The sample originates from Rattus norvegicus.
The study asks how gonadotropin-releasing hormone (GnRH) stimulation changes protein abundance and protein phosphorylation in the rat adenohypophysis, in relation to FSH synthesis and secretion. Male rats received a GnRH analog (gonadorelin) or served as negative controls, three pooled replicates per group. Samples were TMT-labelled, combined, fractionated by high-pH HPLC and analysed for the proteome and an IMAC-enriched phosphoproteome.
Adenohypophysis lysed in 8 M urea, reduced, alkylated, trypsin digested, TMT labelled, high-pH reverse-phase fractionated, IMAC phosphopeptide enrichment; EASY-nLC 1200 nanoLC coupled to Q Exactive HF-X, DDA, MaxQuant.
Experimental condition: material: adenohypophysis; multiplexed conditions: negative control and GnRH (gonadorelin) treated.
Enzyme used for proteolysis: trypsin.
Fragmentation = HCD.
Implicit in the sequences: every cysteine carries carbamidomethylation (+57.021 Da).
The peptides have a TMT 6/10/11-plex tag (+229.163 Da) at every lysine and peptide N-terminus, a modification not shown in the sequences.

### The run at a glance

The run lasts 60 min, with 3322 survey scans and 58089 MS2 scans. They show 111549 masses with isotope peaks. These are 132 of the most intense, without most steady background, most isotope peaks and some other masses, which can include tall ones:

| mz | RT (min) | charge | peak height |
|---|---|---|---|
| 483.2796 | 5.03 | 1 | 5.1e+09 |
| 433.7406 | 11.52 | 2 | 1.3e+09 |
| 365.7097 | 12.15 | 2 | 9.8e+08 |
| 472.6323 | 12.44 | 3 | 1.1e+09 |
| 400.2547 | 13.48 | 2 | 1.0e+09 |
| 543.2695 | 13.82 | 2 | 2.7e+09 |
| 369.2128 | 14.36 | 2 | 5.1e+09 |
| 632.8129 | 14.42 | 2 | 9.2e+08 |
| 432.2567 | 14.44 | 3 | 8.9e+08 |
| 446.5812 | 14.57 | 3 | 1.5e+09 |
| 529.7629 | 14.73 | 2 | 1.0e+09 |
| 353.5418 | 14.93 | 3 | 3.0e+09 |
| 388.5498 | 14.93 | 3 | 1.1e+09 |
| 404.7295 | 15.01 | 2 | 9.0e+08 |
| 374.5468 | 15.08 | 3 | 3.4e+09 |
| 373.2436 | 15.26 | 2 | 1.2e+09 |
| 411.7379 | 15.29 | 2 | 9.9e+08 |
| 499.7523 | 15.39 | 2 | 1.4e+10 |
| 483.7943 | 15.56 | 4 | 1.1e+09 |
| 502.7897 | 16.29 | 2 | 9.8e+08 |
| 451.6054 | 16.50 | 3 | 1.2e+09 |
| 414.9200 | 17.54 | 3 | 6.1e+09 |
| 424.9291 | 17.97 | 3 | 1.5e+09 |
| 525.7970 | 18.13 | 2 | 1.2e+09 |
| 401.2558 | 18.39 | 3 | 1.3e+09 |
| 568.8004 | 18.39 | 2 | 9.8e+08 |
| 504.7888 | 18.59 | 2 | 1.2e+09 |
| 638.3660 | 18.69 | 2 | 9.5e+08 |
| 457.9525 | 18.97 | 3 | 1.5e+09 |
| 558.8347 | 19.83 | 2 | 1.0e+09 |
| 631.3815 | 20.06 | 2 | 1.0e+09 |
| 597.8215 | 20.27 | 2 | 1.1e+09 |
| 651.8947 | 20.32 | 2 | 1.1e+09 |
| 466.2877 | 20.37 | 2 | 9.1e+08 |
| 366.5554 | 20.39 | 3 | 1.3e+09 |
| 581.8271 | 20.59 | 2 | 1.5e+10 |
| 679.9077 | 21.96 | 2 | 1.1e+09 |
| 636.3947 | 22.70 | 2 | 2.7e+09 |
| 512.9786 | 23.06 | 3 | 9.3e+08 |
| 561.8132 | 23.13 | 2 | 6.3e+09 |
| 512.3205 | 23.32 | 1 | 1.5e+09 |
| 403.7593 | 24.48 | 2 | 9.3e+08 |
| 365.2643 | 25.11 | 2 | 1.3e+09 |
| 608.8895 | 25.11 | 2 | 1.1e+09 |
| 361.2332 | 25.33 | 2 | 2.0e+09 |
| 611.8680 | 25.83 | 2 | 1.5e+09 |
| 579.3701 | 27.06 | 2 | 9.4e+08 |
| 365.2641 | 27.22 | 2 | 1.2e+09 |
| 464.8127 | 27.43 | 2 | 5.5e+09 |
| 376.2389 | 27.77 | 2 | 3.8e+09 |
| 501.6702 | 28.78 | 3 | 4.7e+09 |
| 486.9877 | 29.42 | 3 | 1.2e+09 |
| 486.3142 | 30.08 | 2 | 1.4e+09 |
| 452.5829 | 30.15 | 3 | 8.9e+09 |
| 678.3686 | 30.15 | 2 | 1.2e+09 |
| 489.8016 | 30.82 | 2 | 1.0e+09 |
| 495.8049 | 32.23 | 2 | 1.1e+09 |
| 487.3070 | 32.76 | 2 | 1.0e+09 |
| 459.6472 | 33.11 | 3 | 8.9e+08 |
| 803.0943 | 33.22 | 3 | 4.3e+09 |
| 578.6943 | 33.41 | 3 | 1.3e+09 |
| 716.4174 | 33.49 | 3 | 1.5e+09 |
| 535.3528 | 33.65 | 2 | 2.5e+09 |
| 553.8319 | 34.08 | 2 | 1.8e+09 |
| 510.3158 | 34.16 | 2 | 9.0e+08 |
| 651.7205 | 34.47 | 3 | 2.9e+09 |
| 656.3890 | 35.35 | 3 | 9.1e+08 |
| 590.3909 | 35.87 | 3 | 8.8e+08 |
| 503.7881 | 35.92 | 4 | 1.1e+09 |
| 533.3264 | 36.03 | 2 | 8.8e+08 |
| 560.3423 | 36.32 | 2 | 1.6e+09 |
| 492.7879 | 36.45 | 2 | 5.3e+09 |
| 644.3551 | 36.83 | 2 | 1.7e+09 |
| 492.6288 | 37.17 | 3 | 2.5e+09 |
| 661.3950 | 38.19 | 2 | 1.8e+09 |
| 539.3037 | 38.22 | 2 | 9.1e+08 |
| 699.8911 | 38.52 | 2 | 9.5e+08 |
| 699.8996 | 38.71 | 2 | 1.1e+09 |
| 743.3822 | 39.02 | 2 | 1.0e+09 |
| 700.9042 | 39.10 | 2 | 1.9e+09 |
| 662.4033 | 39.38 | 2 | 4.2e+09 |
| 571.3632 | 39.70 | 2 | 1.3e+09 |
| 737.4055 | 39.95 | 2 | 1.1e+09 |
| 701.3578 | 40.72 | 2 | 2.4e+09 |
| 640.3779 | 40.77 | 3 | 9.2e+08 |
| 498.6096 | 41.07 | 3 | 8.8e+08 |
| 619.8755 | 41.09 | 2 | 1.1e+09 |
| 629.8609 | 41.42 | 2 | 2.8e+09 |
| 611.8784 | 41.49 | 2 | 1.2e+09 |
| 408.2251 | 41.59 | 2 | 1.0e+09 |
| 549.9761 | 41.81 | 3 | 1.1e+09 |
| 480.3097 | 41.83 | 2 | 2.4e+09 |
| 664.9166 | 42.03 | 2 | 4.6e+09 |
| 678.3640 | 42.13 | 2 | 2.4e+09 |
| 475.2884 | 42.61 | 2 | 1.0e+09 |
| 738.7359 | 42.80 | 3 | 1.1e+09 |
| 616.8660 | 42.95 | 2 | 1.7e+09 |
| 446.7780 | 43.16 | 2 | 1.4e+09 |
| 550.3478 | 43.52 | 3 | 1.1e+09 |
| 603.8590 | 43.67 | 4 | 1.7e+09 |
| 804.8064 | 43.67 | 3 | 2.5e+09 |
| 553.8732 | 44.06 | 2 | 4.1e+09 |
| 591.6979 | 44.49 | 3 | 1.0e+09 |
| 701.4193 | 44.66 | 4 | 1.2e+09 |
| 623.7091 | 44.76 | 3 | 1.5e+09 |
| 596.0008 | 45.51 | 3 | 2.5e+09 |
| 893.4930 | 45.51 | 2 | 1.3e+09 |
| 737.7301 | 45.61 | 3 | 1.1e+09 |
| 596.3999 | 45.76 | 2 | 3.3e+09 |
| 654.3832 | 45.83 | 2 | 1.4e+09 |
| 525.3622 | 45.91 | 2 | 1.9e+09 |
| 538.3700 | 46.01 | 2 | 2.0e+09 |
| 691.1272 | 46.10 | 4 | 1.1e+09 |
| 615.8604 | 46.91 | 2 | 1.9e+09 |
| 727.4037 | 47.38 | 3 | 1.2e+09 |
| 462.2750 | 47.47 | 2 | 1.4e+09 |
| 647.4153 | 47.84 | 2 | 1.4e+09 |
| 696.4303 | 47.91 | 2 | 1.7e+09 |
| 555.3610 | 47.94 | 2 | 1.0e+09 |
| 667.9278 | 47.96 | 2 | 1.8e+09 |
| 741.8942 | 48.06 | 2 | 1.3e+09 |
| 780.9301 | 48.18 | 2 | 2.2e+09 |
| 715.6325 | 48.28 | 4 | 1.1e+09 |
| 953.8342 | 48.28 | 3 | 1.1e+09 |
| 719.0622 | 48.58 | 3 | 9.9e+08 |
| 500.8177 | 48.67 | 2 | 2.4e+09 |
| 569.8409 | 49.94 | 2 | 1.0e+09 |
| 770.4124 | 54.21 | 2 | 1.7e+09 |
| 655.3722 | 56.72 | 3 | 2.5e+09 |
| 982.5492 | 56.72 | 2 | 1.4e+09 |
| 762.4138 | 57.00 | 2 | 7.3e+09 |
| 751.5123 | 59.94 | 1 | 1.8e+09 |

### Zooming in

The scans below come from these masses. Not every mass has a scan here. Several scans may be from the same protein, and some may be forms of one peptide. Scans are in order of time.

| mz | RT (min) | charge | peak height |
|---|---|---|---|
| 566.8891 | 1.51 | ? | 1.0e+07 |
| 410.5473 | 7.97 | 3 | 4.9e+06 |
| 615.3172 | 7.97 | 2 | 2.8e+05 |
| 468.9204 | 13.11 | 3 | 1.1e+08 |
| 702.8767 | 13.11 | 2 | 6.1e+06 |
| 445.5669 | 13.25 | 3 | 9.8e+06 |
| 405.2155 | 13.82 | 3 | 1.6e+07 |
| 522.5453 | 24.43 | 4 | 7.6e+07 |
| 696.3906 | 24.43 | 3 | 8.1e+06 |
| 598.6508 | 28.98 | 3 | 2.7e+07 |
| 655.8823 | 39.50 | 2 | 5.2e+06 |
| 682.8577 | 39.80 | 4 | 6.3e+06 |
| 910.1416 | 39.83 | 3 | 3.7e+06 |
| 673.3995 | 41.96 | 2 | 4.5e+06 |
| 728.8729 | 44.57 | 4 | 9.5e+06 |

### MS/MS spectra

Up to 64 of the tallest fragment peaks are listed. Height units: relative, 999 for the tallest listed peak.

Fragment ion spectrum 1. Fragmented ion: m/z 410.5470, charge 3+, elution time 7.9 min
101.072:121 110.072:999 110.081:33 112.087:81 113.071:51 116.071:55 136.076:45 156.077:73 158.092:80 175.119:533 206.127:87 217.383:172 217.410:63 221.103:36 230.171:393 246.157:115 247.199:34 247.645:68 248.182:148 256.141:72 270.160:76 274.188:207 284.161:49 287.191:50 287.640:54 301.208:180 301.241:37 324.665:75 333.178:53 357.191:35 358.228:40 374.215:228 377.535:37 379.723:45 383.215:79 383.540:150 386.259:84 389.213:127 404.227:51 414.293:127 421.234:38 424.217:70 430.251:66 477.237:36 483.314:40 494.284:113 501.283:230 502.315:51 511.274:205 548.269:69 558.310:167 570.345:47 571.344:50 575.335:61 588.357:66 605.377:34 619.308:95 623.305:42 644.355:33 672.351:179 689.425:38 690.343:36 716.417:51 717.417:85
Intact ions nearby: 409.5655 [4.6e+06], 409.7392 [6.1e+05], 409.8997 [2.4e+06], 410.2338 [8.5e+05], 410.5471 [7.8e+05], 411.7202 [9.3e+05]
Likeliest peptide: GVDGNM[Oxidation]HVR [confident, 99%]
Source protein: Kinesin-like protein (Kif3a, A0A8I6AP89)
Peak annotations:
101.072 121 n/a
110.072 999 imm. H
110.081 33 n/a
112.087 81 imm. R-NH3
113.071 51 n/a
116.071 55 n/a
136.076 45 n/a
156.077 73 n/a
158.092 80 y1-NH3
175.119 533 y1
206.127 87 y3 2+
217.383 172 n/a
217.410 63 n/a
221.103 36 n/a
230.171 393 cleaved tag
246.157 115 n/a
247.199 34 n/a
247.645 68 n/a
248.182 148 n/a
256.141 72 n/a
270.160 76 n/a
274.188 207 y2
284.161 49 n/a
287.191 50 b1
287.640 54 n/a
301.208 180 n/a
301.241 37 n/a
324.665 75 n/a
333.178 53 n/a
357.191 35 n/a
358.228 40 n/a
374.215 228 n/a
377.535 37 n/a
379.723 45 n/a
383.215 79 n/a
383.540 150 n/a
386.259 84 b2
389.213 127 precursor-CH4SO 3+
404.227 51 n/a
414.293 127 n/a
421.234 38 n/a
424.217 70 n/a
430.251 66 n/a
477.237 36 n/a
483.314 40 n/a
494.284 113 y4-CH4SO
501.283 230 b3
502.315 51 n/a
511.274 205 n/a
548.269 69 n/a
558.310 167 b4
570.345 47 n/a
571.344 50 n/a
575.335 61 n/a
588.357 66 n/a
605.377 34 n/a
619.308 95 n/a
623.305 42 n/a
644.355 33 a5
672.351 179 b5
689.425 38 n/a
690.343 36 n/a
716.417 51 n/a
717.417 85 n/a
Probable second peptide in the scan: ALSSQHQAR [z=3] - 246.16 y2 | 374.22 y3 | 414.29 b2 | 511.27 y4 | 588.36 b4 | 716.42 b5

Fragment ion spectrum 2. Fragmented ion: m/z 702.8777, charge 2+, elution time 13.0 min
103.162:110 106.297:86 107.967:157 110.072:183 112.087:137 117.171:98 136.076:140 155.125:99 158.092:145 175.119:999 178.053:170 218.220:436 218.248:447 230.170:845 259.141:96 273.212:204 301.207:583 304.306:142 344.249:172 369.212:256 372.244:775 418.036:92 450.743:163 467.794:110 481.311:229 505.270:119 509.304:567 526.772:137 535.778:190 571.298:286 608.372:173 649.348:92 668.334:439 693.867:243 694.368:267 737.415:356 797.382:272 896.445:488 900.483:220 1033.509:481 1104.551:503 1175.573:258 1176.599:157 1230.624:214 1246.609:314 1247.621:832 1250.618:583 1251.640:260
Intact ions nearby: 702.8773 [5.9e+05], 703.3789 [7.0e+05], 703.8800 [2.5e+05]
Likeliest peptide: AAHVEYSTAAR [confident, 99%]
Source protein: Elongation factor Tu, mitochondrial (Tufm, P85834)
Peak annotations:
103.162 110 n/a
106.297 86 n/a
107.967 157 n/a
110.072 183 imm. H
112.087 137 imm. R-NH3
117.171 98 n/a
136.076 140 imm. Y
155.125 99 n/a
158.092 145 y1-NH3
175.119 999 y1
178.053 170 n/a
218.220 436 n/a
218.248 447 n/a
230.170 845 cleaved tag
259.141 96 n/a
273.212 204 a1
301.207 583 b1
304.306 142 n/a
344.249 172 a2
369.212 256 b5 2+
372.244 775 b2
418.036 92 n/a
450.743 163 b6 2+
467.794 110 n/a
481.311 229 a3
505.270 119 y5
509.304 567 b3
526.772 137 n/a
535.778 190 b8-H2O 2+
571.298 286 b9-H2O 2+
608.372 173 b4
649.348 92 n/a
668.334 439 y6
693.867 243 precursor-H2O 2+
694.368 267 precursor-NH3 2+
737.415 356 b5
797.382 272 y7
896.445 488 y8
900.483 220 b6
1033.509 481 y9
1104.551 503 y10
1175.573 258 n/a
1176.599 157 n/a
1230.624 214 b10
1246.609 314 n/a
1247.621 832 n/a
1250.618 583 n/a
1251.640 260 n/a

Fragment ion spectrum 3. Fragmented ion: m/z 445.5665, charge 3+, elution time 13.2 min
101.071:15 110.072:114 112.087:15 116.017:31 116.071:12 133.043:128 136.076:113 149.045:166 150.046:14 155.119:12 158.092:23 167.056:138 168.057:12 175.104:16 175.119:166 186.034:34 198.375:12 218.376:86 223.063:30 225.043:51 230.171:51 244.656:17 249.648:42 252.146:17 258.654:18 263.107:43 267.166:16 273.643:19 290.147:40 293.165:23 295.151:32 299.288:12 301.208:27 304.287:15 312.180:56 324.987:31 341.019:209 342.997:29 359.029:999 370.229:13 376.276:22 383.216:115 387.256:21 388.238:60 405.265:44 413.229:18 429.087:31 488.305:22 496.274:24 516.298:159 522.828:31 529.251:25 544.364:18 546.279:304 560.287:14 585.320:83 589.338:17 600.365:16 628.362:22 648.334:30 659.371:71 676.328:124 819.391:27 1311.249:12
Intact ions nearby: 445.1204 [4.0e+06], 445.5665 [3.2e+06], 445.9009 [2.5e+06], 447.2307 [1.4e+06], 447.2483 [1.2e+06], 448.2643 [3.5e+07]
Likeliest peptide: ASQCIYAHR [confident, 99%]
Source protein: Protein-glucosylgalactosylhydroxylysine glucosidase (Pgghg, A6HXL9)
Peak annotations:
101.071 15 imm. Q
110.072 114 imm. H
112.087 15 imm. R-NH3
116.017 31 n/a
116.071 12 n/a
133.043 128 imm. C(cam)
136.076 113 imm. Y
149.045 166 n/a
150.046 14 n/a
155.119 12 n/a
158.092 23 y1-NH3
167.056 138 n/a
168.057 12 n/a
175.104 16 n/a
175.119 166 y1
186.034 34 n/a
198.375 12 n/a
218.376 86 n/a
223.063 30 n/a
225.043 51 n/a
230.171 51 cleaved tag
244.656 17 n/a
249.648 42 n/a
252.146 17 n/a
258.654 18 n/a
263.107 43 n/a
267.166 16 n/a
273.643 19 y4 2+
290.147 40 n/a
293.165 23 n/a
295.151 32 y2-NH3
299.288 12 n/a
301.208 27 b1
304.287 15 n/a
312.180 56 y2
324.987 31 n/a
341.019 209 n/a
342.997 29 n/a
359.029 999 n/a
370.229 13 b2-H2O
376.276 22 n/a
383.216 115 y3
387.256 21 n/a
388.238 60 b2
405.265 44 n/a
413.229 18 n/a
429.087 31 n/a
488.305 22 a3
496.274 24 n/a
516.298 159 b3
522.828 31 n/a
529.251 25 y4-NH3
544.364 18 n/a
546.279 304 y4
560.287 14 n/a
585.320 83 n/a
589.338 17 n/a
600.365 16 n/a
628.362 22 n/a
648.334 30 a4
659.371 71 y5
676.328 124 b4
819.391 27 y6
1311.249 12 n/a

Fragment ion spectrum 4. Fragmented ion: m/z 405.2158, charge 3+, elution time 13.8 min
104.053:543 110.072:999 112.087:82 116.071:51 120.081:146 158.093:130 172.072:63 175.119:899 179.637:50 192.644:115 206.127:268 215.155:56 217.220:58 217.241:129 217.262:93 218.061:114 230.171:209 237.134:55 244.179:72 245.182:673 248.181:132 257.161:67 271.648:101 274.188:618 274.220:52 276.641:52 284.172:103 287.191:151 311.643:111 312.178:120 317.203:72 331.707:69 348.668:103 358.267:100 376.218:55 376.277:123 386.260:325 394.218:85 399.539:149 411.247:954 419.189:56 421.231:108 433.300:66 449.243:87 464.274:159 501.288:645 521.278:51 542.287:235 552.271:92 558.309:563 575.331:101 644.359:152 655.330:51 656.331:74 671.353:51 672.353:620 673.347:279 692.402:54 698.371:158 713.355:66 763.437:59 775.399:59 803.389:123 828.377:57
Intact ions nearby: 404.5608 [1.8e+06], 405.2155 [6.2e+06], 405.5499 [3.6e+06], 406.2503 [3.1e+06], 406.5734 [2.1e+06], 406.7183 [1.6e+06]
Against scan 1, this peptide measures about 15.99 Da lighter. Recurring here: that scan's b1, b2, b3, b4, b5, y1, y2 and y3 2+.
Likeliest peptide: GVDGNMHVR [confident, 99%]
Source protein: Kinesin-like protein (Kif3a, A0A8I6AP89)
Peak annotations:
104.053 543 imm. M
110.072 999 imm. H
112.087 82 imm. R-NH3
116.071 51 n/a
120.081 146 n/a
158.093 130 y1-NH3
172.072 63 int GN
175.119 899 y1
179.637 50 n/a
192.644 115 n/a
206.127 268 y3 2+
215.155 56 n/a
217.220 58 n/a
217.241 129 n/a
217.262 93 n/a
218.061 114 n/a
230.171 209 cleaved tag
237.134 55 int HV
244.179 72 n/a
245.182 673 n/a
248.181 132 n/a
257.161 67 y2-NH3
271.648 101 y4 2+
274.188 618 y2
274.220 52 n/a
276.641 52 n/a
284.172 103 n/a
287.191 151 b1
311.643 111 n/a
312.178 120 n/a
317.203 72 n/a
331.707 69 n/a
348.668 103 y6-NH3 2+
358.267 100 a2
376.218 55 n/a
376.277 123 n/a
386.260 325 b2
394.218 85 y3-NH3
399.539 149 precursor-NH3 3+
411.247 954 y3
419.189 56 n/a
421.231 108 n/a
433.300 66 n/a
449.243 87 n/a
464.274 159 n/a
501.288 645 b3
521.278 51 n/a
542.287 235 y4
552.271 92 n/a
558.309 563 b4
575.331 101 n/a
644.359 152 a5
655.330 51 b5-NH3
656.331 74 y5
671.353 51 n/a
672.353 620 b5
673.347 279 n/a
692.402 54 n/a
698.371 158 n/a
713.355 66 y6
763.437 59 n/a
775.399 59 a6
803.389 123 b6
828.377 57 y7

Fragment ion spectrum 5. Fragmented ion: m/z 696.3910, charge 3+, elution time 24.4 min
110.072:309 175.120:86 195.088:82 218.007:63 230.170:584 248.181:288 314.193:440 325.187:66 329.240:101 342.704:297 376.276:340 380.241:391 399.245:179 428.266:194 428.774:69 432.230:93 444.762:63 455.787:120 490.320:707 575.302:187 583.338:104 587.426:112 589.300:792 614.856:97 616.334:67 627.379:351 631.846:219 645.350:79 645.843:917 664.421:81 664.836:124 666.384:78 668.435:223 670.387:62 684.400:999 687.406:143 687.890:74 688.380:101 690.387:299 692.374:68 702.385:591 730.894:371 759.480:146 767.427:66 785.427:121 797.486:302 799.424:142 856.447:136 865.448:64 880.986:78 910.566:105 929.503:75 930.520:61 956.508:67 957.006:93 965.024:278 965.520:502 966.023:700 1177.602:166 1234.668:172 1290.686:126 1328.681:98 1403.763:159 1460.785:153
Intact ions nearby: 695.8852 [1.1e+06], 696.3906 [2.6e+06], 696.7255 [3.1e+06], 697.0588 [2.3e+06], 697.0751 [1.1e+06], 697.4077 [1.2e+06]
Likeliest peptide: KGDECELLGHNK [confident, 99%]
Source protein: Elongation factor Tu, mitochondrial (Tufm, P85834)
Peak annotations:
110.072 309 imm. H
175.120 86 n/a
195.088 82 int GH
218.007 63 n/a
230.170 584 cleaved tag
248.181 288 n/a
314.193 440 y3 2+
325.187 66 n/a
329.240 101 n/a
342.704 297 y4 2+
376.276 340 y1
380.241 391 b3 2+
399.245 179 y5 2+
428.266 194 n/a
428.774 69 n/a
432.230 93 n/a
444.762 63 b4 2+
455.787 120 y6 2+
490.320 707 y2
575.302 187 n/a
583.338 104 n/a
587.426 112 b1
589.300 792 b6 2+
614.856 97 n/a
616.334 67 n/a
627.379 351 y3
631.846 219 n/a
645.350 79 n/a
645.843 917 b7 2+
664.421 81 n/a
664.836 124 n/a
666.384 78 n/a
668.435 223 n/a
670.387 62 n/a
684.400 999 y4
687.406 143 n/a
687.890 74 n/a
688.380 101 n/a
690.387 299 precursor-H2O 3+
692.374 68 n/a
702.385 591 b8 2+
730.894 371 b9 2+
759.480 146 b3
767.427 66 n/a
785.427 121 n/a
797.486 302 y5
799.424 142 b10 2+
856.447 136 b11 2+
865.448 64 n/a
880.986 78 n/a
910.566 105 y6
929.503 75 n/a
930.520 61 n/a
956.508 67 n/a
957.006 93 n/a
965.024 278 n/a
965.520 502 n/a
966.023 700 n/a
1177.602 166 b6
1234.668 172 n/a
1290.686 126 b7
1328.681 98 y9
1403.763 159 b8
1460.785 153 b9

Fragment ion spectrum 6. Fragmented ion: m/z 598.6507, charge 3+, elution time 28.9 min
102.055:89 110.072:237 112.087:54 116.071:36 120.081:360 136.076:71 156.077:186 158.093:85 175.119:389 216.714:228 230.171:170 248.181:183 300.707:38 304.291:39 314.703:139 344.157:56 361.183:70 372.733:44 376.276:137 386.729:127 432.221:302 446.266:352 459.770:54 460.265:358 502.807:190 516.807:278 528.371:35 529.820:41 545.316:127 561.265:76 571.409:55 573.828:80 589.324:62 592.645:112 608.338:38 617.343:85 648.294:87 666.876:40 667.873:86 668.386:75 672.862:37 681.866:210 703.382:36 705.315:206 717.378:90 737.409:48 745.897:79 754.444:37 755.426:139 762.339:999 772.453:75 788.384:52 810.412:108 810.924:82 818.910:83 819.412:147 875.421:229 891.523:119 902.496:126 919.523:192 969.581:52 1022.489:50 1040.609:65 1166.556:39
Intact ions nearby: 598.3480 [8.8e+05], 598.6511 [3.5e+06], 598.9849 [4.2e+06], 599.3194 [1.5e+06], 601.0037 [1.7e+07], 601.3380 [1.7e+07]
Likeliest peptide: RLEGSFLGGSEAGER [confident, 99%]
Source protein: Neurosecretory protein VGF (Vgf, P20156)
Peak annotations:
102.055 89 imm. E
110.072 237 n/a
112.087 54 imm. R-NH3
116.071 36 n/a
120.081 360 imm. F
136.076 71 n/a
156.077 186 n/a
158.093 85 y1-NH3
175.119 389 y1
216.714 228 n/a
230.171 170 cleaved tag
248.181 183 n/a
300.707 38 n/a
304.291 39 n/a
314.703 139 b3 2+
344.157 56 y3-NH3
361.183 70 y3
372.733 44 n/a
376.276 137 n/a
386.729 127 b5 2+
432.221 302 y4
446.266 352 n/a
459.770 54 n/a
460.265 358 b6 2+
502.807 190 n/a
516.807 278 b7 2+
528.371 35 n/a
529.820 41 n/a
545.316 127 b8 2+
561.265 76 y5
571.409 55 n/a
573.828 80 b9 2+
589.324 62 n/a
592.645 112 precursor-H2O 3+
608.338 38 b10-H2O 2+
617.343 85 b10 2+
648.294 87 y6
666.876 40 n/a
667.873 86 n/a
668.386 75 b4-NH3
672.862 37 b11-H2O 2+
681.866 210 b11 2+
703.382 36 n/a
705.315 206 y7
717.378 90 b12 2+
737.409 48 n/a
745.897 79 b13 2+
754.444 37 b5-H2O
755.426 139 b5-NH3
762.339 999 y8
772.453 75 b5
788.384 52 n/a
810.412 108 b14 2+
810.924 82 n/a
818.910 83 n/a
819.412 147 n/a
875.421 229 y9
891.523 119 a6
902.496 126 b6-NH3
919.523 192 b6
969.581 52 n/a
1022.489 50 y10
1040.609 65 n/a
1166.556 39 y12

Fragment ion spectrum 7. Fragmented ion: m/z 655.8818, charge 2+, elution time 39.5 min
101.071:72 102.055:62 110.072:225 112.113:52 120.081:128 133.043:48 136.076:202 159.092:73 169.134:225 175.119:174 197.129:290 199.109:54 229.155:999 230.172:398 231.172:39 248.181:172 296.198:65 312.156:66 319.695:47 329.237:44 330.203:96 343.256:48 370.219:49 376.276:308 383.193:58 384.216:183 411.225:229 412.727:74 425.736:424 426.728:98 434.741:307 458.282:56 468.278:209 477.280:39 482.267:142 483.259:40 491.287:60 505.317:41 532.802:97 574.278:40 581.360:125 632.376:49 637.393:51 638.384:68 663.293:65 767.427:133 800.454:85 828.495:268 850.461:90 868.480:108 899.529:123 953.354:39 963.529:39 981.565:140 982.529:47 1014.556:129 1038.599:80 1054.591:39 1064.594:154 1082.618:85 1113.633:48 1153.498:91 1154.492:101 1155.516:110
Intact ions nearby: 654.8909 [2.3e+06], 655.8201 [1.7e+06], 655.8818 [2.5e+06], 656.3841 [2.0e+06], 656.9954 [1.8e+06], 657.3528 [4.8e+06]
Likeliest peptide: THLGETLTPL [confident, 99%]
Source protein: Neurosecretory protein VGF (Vgf, P20156)
Peak annotations:
101.071 72 n/a
102.055 62 imm. E
110.072 225 imm. H
112.113 52 n/a
120.081 128 n/a
133.043 48 n/a
136.076 202 n/a
159.092 73 n/a
169.134 225 n/a
175.119 174 n/a
197.129 290 n/a
199.109 54 int TP
229.155 999 y2
230.172 398 cleaved tag
231.172 39 n/a
248.181 172 n/a
296.198 65 n/a
312.156 66 n/a
319.695 47 n/a
329.237 44 n/a
330.203 96 y3
343.256 48 n/a
370.219 49 n/a
376.276 308 n/a
383.193 58 n/a
384.216 183 b5 2+
411.225 229 n/a
412.727 74 n/a
425.736 424 b6-H2O 2+
426.728 98 n/a
434.741 307 b6 2+
458.282 56 n/a
468.278 209 b2
477.280 39 n/a
482.267 142 n/a
483.259 40 n/a
491.287 60 b7 2+
505.317 41 n/a
532.802 97 b8-H2O 2+
574.278 40 n/a
581.360 125 b3
632.376 49 n/a
637.393 51 n/a
638.384 68 b4
663.293 65 n/a
767.427 133 b5
800.454 85 n/a
828.495 268 n/a
850.461 90 b6-H2O
868.480 108 b6
899.529 123 n/a
953.354 39 n/a
963.529 39 n/a
981.565 140 b7
982.529 47 n/a
1014.556 129 n/a
1038.599 80 n/a
1054.591 39 n/a
1064.594 154 b8-H2O
1082.618 85 b8
1113.633 48 n/a
1153.498 91 n/a
1154.492 101 n/a
1155.516 110 n/a

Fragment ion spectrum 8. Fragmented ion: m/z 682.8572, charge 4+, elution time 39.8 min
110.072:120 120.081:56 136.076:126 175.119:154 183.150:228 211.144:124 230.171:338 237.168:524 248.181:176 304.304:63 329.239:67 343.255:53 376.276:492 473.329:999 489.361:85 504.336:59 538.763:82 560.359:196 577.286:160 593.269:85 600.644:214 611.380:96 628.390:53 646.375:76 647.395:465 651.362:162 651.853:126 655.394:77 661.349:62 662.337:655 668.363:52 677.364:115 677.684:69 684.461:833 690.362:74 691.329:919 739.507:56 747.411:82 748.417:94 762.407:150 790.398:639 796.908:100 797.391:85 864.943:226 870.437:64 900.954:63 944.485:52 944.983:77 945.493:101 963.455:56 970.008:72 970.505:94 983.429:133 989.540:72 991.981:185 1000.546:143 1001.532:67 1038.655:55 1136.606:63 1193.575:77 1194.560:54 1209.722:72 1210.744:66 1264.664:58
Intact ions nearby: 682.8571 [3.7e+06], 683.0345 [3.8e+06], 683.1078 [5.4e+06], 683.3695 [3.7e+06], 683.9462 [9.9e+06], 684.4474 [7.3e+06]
Likeliest peptide: MSENVPLPETHQFGEGVSSPK [confident, 99%]
Source protein: Neurosecretory protein VGF (Vgf, P20156)
Peak annotations:
110.072 120 imm. H
120.081 56 imm. F
136.076 126 n/a
175.119 154 n/a
183.150 228 int PL-CO
211.144 124 int PL
230.171 338 cleaved tag
237.168 524 y2 2+
248.181 176 n/a
304.304 63 n/a
329.239 67 n/a
343.255 53 n/a
376.276 492 y1
473.329 999 y2
489.361 85 n/a
504.336 59 n/a
538.763 82 n/a
560.359 196 y3
577.286 160 b3
593.269 85 int PETHQ
600.644 214 n/a
611.380 96 n/a
628.390 53 n/a
646.375 76 n/a
647.395 465 y4
651.362 162 n/a
651.853 126 n/a
655.394 77 n/a
661.349 62 n/a
662.337 655 n/a
668.363 52 n/a
677.364 115 n/a
677.684 69 n/a
684.461 833 n/a
690.362 74 n/a
691.329 919 b4
739.507 56 n/a
747.411 82 n/a
748.417 94 n/a
762.407 150 a5
790.398 639 b5
796.908 100 b12 2+
797.391 85 n/a
864.943 226 y14 2+
870.437 64 b13 2+
900.954 63 n/a
944.485 52 n/a
944.983 77 n/a
945.493 101 n/a
963.455 56 n/a
970.008 72 y16 2+
970.505 94 y16 2+ isotope
983.429 133 n/a
989.540 72 y8
991.981 185 b16 2+
1000.546 143 b7
1001.532 67 n/a
1038.655 55 n/a
1136.606 63 y9
1193.575 77 n/a
1194.560 54 n/a
1209.722 72 n/a
1210.744 66 n/a
1264.664 58 y10

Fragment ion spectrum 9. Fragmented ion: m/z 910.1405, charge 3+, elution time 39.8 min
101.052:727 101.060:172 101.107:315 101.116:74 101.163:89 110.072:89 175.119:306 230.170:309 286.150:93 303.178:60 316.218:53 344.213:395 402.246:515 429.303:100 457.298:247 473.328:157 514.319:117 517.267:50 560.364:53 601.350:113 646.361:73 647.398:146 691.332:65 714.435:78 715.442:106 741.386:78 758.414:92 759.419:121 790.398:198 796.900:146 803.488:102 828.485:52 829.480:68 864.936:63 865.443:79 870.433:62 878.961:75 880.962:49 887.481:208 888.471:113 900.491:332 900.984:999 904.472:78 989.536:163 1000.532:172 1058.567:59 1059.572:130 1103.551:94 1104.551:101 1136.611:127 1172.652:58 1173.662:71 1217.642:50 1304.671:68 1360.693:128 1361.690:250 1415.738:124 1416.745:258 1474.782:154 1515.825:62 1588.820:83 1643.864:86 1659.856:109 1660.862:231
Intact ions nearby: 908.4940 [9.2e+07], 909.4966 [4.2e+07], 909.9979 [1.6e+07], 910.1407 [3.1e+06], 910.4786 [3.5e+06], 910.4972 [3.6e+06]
The same neutral mass as scan 8, at another charge and at about the same time. Recurring here: scan 8's b12 2+, b13 2+, y2, y3, y4, y8, y9 and y14 2+.
Likeliest peptide: MSENVPLPETHQFGEGVSSPK [fairly confident, 90%]
Source protein: Neurosecretory protein VGF (Vgf, P20156)
Peak annotations:
101.052 727 n/a
101.060 172 n/a
101.107 315 n/a
101.116 74 n/a
101.163 89 n/a
110.072 89 imm. H
175.119 306 n/a
230.170 309 cleaved tag
286.150 93 n/a
303.178 60 n/a
316.218 53 n/a
344.213 395 n/a
402.246 515 y6 2+
429.303 100 n/a
457.298 247 n/a
473.328 157 y2
514.319 117 n/a
517.267 50 n/a
560.364 53 y3
601.350 113 n/a
646.361 73 n/a
647.398 146 y4
691.332 65 b4
714.435 78 n/a
715.442 106 n/a
741.386 78 n/a
758.414 92 n/a
759.419 121 n/a
790.398 198 b5
796.900 146 b12 2+
803.488 102 y6
828.485 52 n/a
829.480 68 n/a
864.936 63 y14 2+
865.443 79 y14 2+ isotope
870.433 62 b13 2+
878.961 75 n/a
880.962 49 n/a
887.481 208 n/a
888.471 113 n/a
900.491 332 n/a
900.984 999 n/a
904.472 78 precursor-NH3 3+
989.536 163 y8
1000.532 172 b7
1058.567 59 n/a
1059.572 130 n/a
1103.551 94 n/a
1104.551 101 n/a
1136.611 127 y9
1172.652 58 n/a
1173.662 71 n/a
1217.642 50 n/a
1304.671 68 n/a
1360.693 128 n/a
1361.690 250 n/a
1415.738 124 n/a
1416.745 258 n/a
1474.782 154 n/a
1515.825 62 n/a
1588.820 83 n/a
1643.864 86 n/a
1659.856 109 n/a
1660.862 231 n/a

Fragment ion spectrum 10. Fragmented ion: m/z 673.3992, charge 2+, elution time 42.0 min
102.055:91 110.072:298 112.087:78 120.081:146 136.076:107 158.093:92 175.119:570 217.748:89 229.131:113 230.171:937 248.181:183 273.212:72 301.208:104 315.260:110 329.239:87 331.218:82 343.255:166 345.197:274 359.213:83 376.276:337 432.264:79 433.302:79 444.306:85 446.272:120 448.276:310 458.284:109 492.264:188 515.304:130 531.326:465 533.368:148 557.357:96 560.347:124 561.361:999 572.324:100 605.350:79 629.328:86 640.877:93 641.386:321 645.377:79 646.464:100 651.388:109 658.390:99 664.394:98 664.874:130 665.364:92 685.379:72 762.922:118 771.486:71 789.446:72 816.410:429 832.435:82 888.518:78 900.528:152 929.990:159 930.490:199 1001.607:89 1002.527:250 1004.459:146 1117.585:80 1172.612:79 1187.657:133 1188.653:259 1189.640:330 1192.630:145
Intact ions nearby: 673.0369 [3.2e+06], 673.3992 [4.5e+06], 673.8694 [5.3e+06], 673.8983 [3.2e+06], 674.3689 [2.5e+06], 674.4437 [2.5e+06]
Likeliest peptide: DLVTLEVTAR [confident, 99%]
Source protein: Protein-glucosylgalactosylhydroxylysine glucosidase (Pgghg, A6HXL9)
Peak annotations:
102.055 91 imm. E
110.072 298 n/a
112.087 78 imm. R-NH3
120.081 146 n/a
136.076 107 n/a
158.093 92 y1-NH3
175.119 570 y1
217.748 89 n/a
229.131 113 y2-NH3
230.171 937 cleaved tag
248.181 183 n/a
273.212 72 n/a
301.208 104 n/a
315.260 110 n/a
329.239 87 n/a
331.218 82 n/a
343.255 166 n/a
345.197 274 b1
359.213 83 n/a
376.276 337 n/a
432.264 79 n/a
433.302 79 n/a
444.306 85 n/a
446.272 120 y4
448.276 310 n/a
458.284 109 b2
492.264 188 n/a
515.304 130 n/a
531.326 465 n/a
533.368 148 n/a
557.357 96 b3
560.347 124 n/a
561.361 999 n/a
572.324 100 n/a
605.350 79 n/a
629.328 86 n/a
640.877 93 n/a
641.386 321 n/a
645.377 79 n/a
646.464 100 n/a
651.388 109 n/a
658.390 99 b4
664.394 98 precursor-H2O 2+
664.874 130 precursor-NH3 2+
665.364 92 n/a
685.379 72 n/a
762.922 118 n/a
771.486 71 b5
789.446 72 y7
816.410 429 n/a
832.435 82 n/a
888.518 78 y8
900.528 152 b6
929.990 159 n/a
930.490 199 n/a
1001.607 89 y9
1002.527 250 n/a
1004.459 146 n/a
1117.585 80 n/a
1172.612 79 n/a
1187.657 133 n/a
1188.653 259 n/a
1189.640 330 n/a
1192.630 145 n/a
Probable second peptide in the scan: DGIWDVSVAR [z=2] - 515.30 b3 | 531.33 y5 | 816.41 b5 | 832.44 y7 | 1172.61 b9

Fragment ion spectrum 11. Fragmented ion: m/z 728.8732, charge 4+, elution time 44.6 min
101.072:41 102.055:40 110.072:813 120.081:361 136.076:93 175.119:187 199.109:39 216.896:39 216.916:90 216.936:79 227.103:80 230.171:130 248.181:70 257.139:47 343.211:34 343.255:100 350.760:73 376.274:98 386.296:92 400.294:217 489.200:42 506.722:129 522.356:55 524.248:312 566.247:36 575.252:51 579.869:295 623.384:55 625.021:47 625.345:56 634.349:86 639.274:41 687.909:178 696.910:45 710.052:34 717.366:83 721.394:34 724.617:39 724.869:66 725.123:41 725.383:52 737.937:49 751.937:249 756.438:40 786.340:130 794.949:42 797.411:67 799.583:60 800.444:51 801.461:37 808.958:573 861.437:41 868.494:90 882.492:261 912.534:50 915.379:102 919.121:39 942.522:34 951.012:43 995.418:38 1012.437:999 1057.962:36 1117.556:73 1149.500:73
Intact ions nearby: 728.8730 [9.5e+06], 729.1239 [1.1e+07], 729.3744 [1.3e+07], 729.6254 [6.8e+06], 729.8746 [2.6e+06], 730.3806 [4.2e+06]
Likeliest peptide: IKVPFDSEQNFHPEFDGYER [confident, 99%]
Source protein: Protein-glucosylgalactosylhydroxylysine glucosidase (Pgghg, A6HXL9)
Peak annotations:
101.072 41 imm. Q
102.055 40 imm. E
110.072 813 imm. H
120.081 361 imm. F
136.076 93 imm. Y
175.119 187 y1
199.109 39 int PE-CO
216.896 39 n/a
216.916 90 n/a
216.936 79 n/a
227.103 80 int PE
230.171 130 cleaved tag
248.181 70 n/a
257.139 47 n/a
343.211 34 n/a
343.255 100 b1
350.760 73 b2 2+
376.274 98 n/a
386.296 92 n/a
400.294 217 b3 2+
489.200 42 int PEFD
506.722 129 y8 2+
522.356 55 b5 2+
524.248 312 y4
566.247 36 y9-H2O 2+
575.252 51 y9 2+
579.869 295 b6 2+
623.384 55 b7 2+
625.021 47 n/a
625.345 56 n/a
634.349 86 b12 3+
639.274 41 y5
687.909 178 b8 2+
696.910 45 n/a
710.052 34 n/a
717.366 83 n/a
721.394 34 n/a
724.617 39 precursor-NH3 4+
724.869 66 precursor-NH3 4+ isotope
725.123 41 precursor-NH3 4+ 2nd isotope
725.383 52 n/a
737.937 49 n/a
751.937 249 b9 2+
756.438 40 n/a
786.340 130 y6
794.949 42 n/a
797.411 67 n/a
799.583 60 b3
800.444 51 b10-NH3 2+
801.461 37 n/a
808.958 573 b10 2+
861.437 41 n/a
868.494 90 n/a
882.492 261 b11 2+
912.534 50 n/a
915.379 102 y7
919.121 39 n/a
942.522 34 n/a
951.012 43 n/a
995.418 38 y8-NH3
1012.437 999 y8
1057.962 36 n/a
1117.556 73 n/a
1149.500 73 y9

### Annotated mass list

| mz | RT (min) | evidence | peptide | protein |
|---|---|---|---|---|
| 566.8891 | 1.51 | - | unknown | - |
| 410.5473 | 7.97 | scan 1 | GVDGNM[Oxidation]HVR | Kif3a |
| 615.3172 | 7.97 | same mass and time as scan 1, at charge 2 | GVDGNM[Oxidation]HVR | Kif3a |
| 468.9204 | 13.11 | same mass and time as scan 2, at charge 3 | AAHVEYSTAAR | Tufm |
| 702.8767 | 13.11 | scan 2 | AAHVEYSTAAR | Tufm |
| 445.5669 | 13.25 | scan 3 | ASQCIYAHR | Pgghg |
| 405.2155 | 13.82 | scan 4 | GVDGNMHVR | Kif3a |
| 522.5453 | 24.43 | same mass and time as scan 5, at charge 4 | KGDECELLGHNK | Tufm |
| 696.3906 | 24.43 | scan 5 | KGDECELLGHNK | Tufm |
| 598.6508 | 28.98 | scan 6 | RLEGSFLGGSEAGER | Vgf |
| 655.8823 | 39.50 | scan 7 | THLGETLTPL | Vgf |
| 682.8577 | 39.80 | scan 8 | MSENVPLPETHQFGEGVSSPK | Vgf |
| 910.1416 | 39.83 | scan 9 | MSENVPLPETHQFGEGVSSPK | Vgf |
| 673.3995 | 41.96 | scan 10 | DLVTLEVTAR | Pgghg |
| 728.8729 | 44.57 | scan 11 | IKVPFDSEQNFHPEFDGYER | Pgghg |

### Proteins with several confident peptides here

- Scans 2 and 5: 2 peptides of Elongation factor Tu, mitochondrial (Tufm, P85834). These scans cover residues 110-120 and 286-297 of its 452 residues.
- Scans 3, 10 and 11: 3 peptides of Protein-glucosylgalactosylhydroxylysine glucosidase (Pgghg, A6HXL9). These scans cover residues 99-107, 473-492 and 640-649 of its 697 residues.
- Scans 6, 7, 8 and 9: 3 peptides of Neurosecretory protein VGF (Vgf, P20156). These scans cover residues 238-268 and 284-298 of its 617 residues.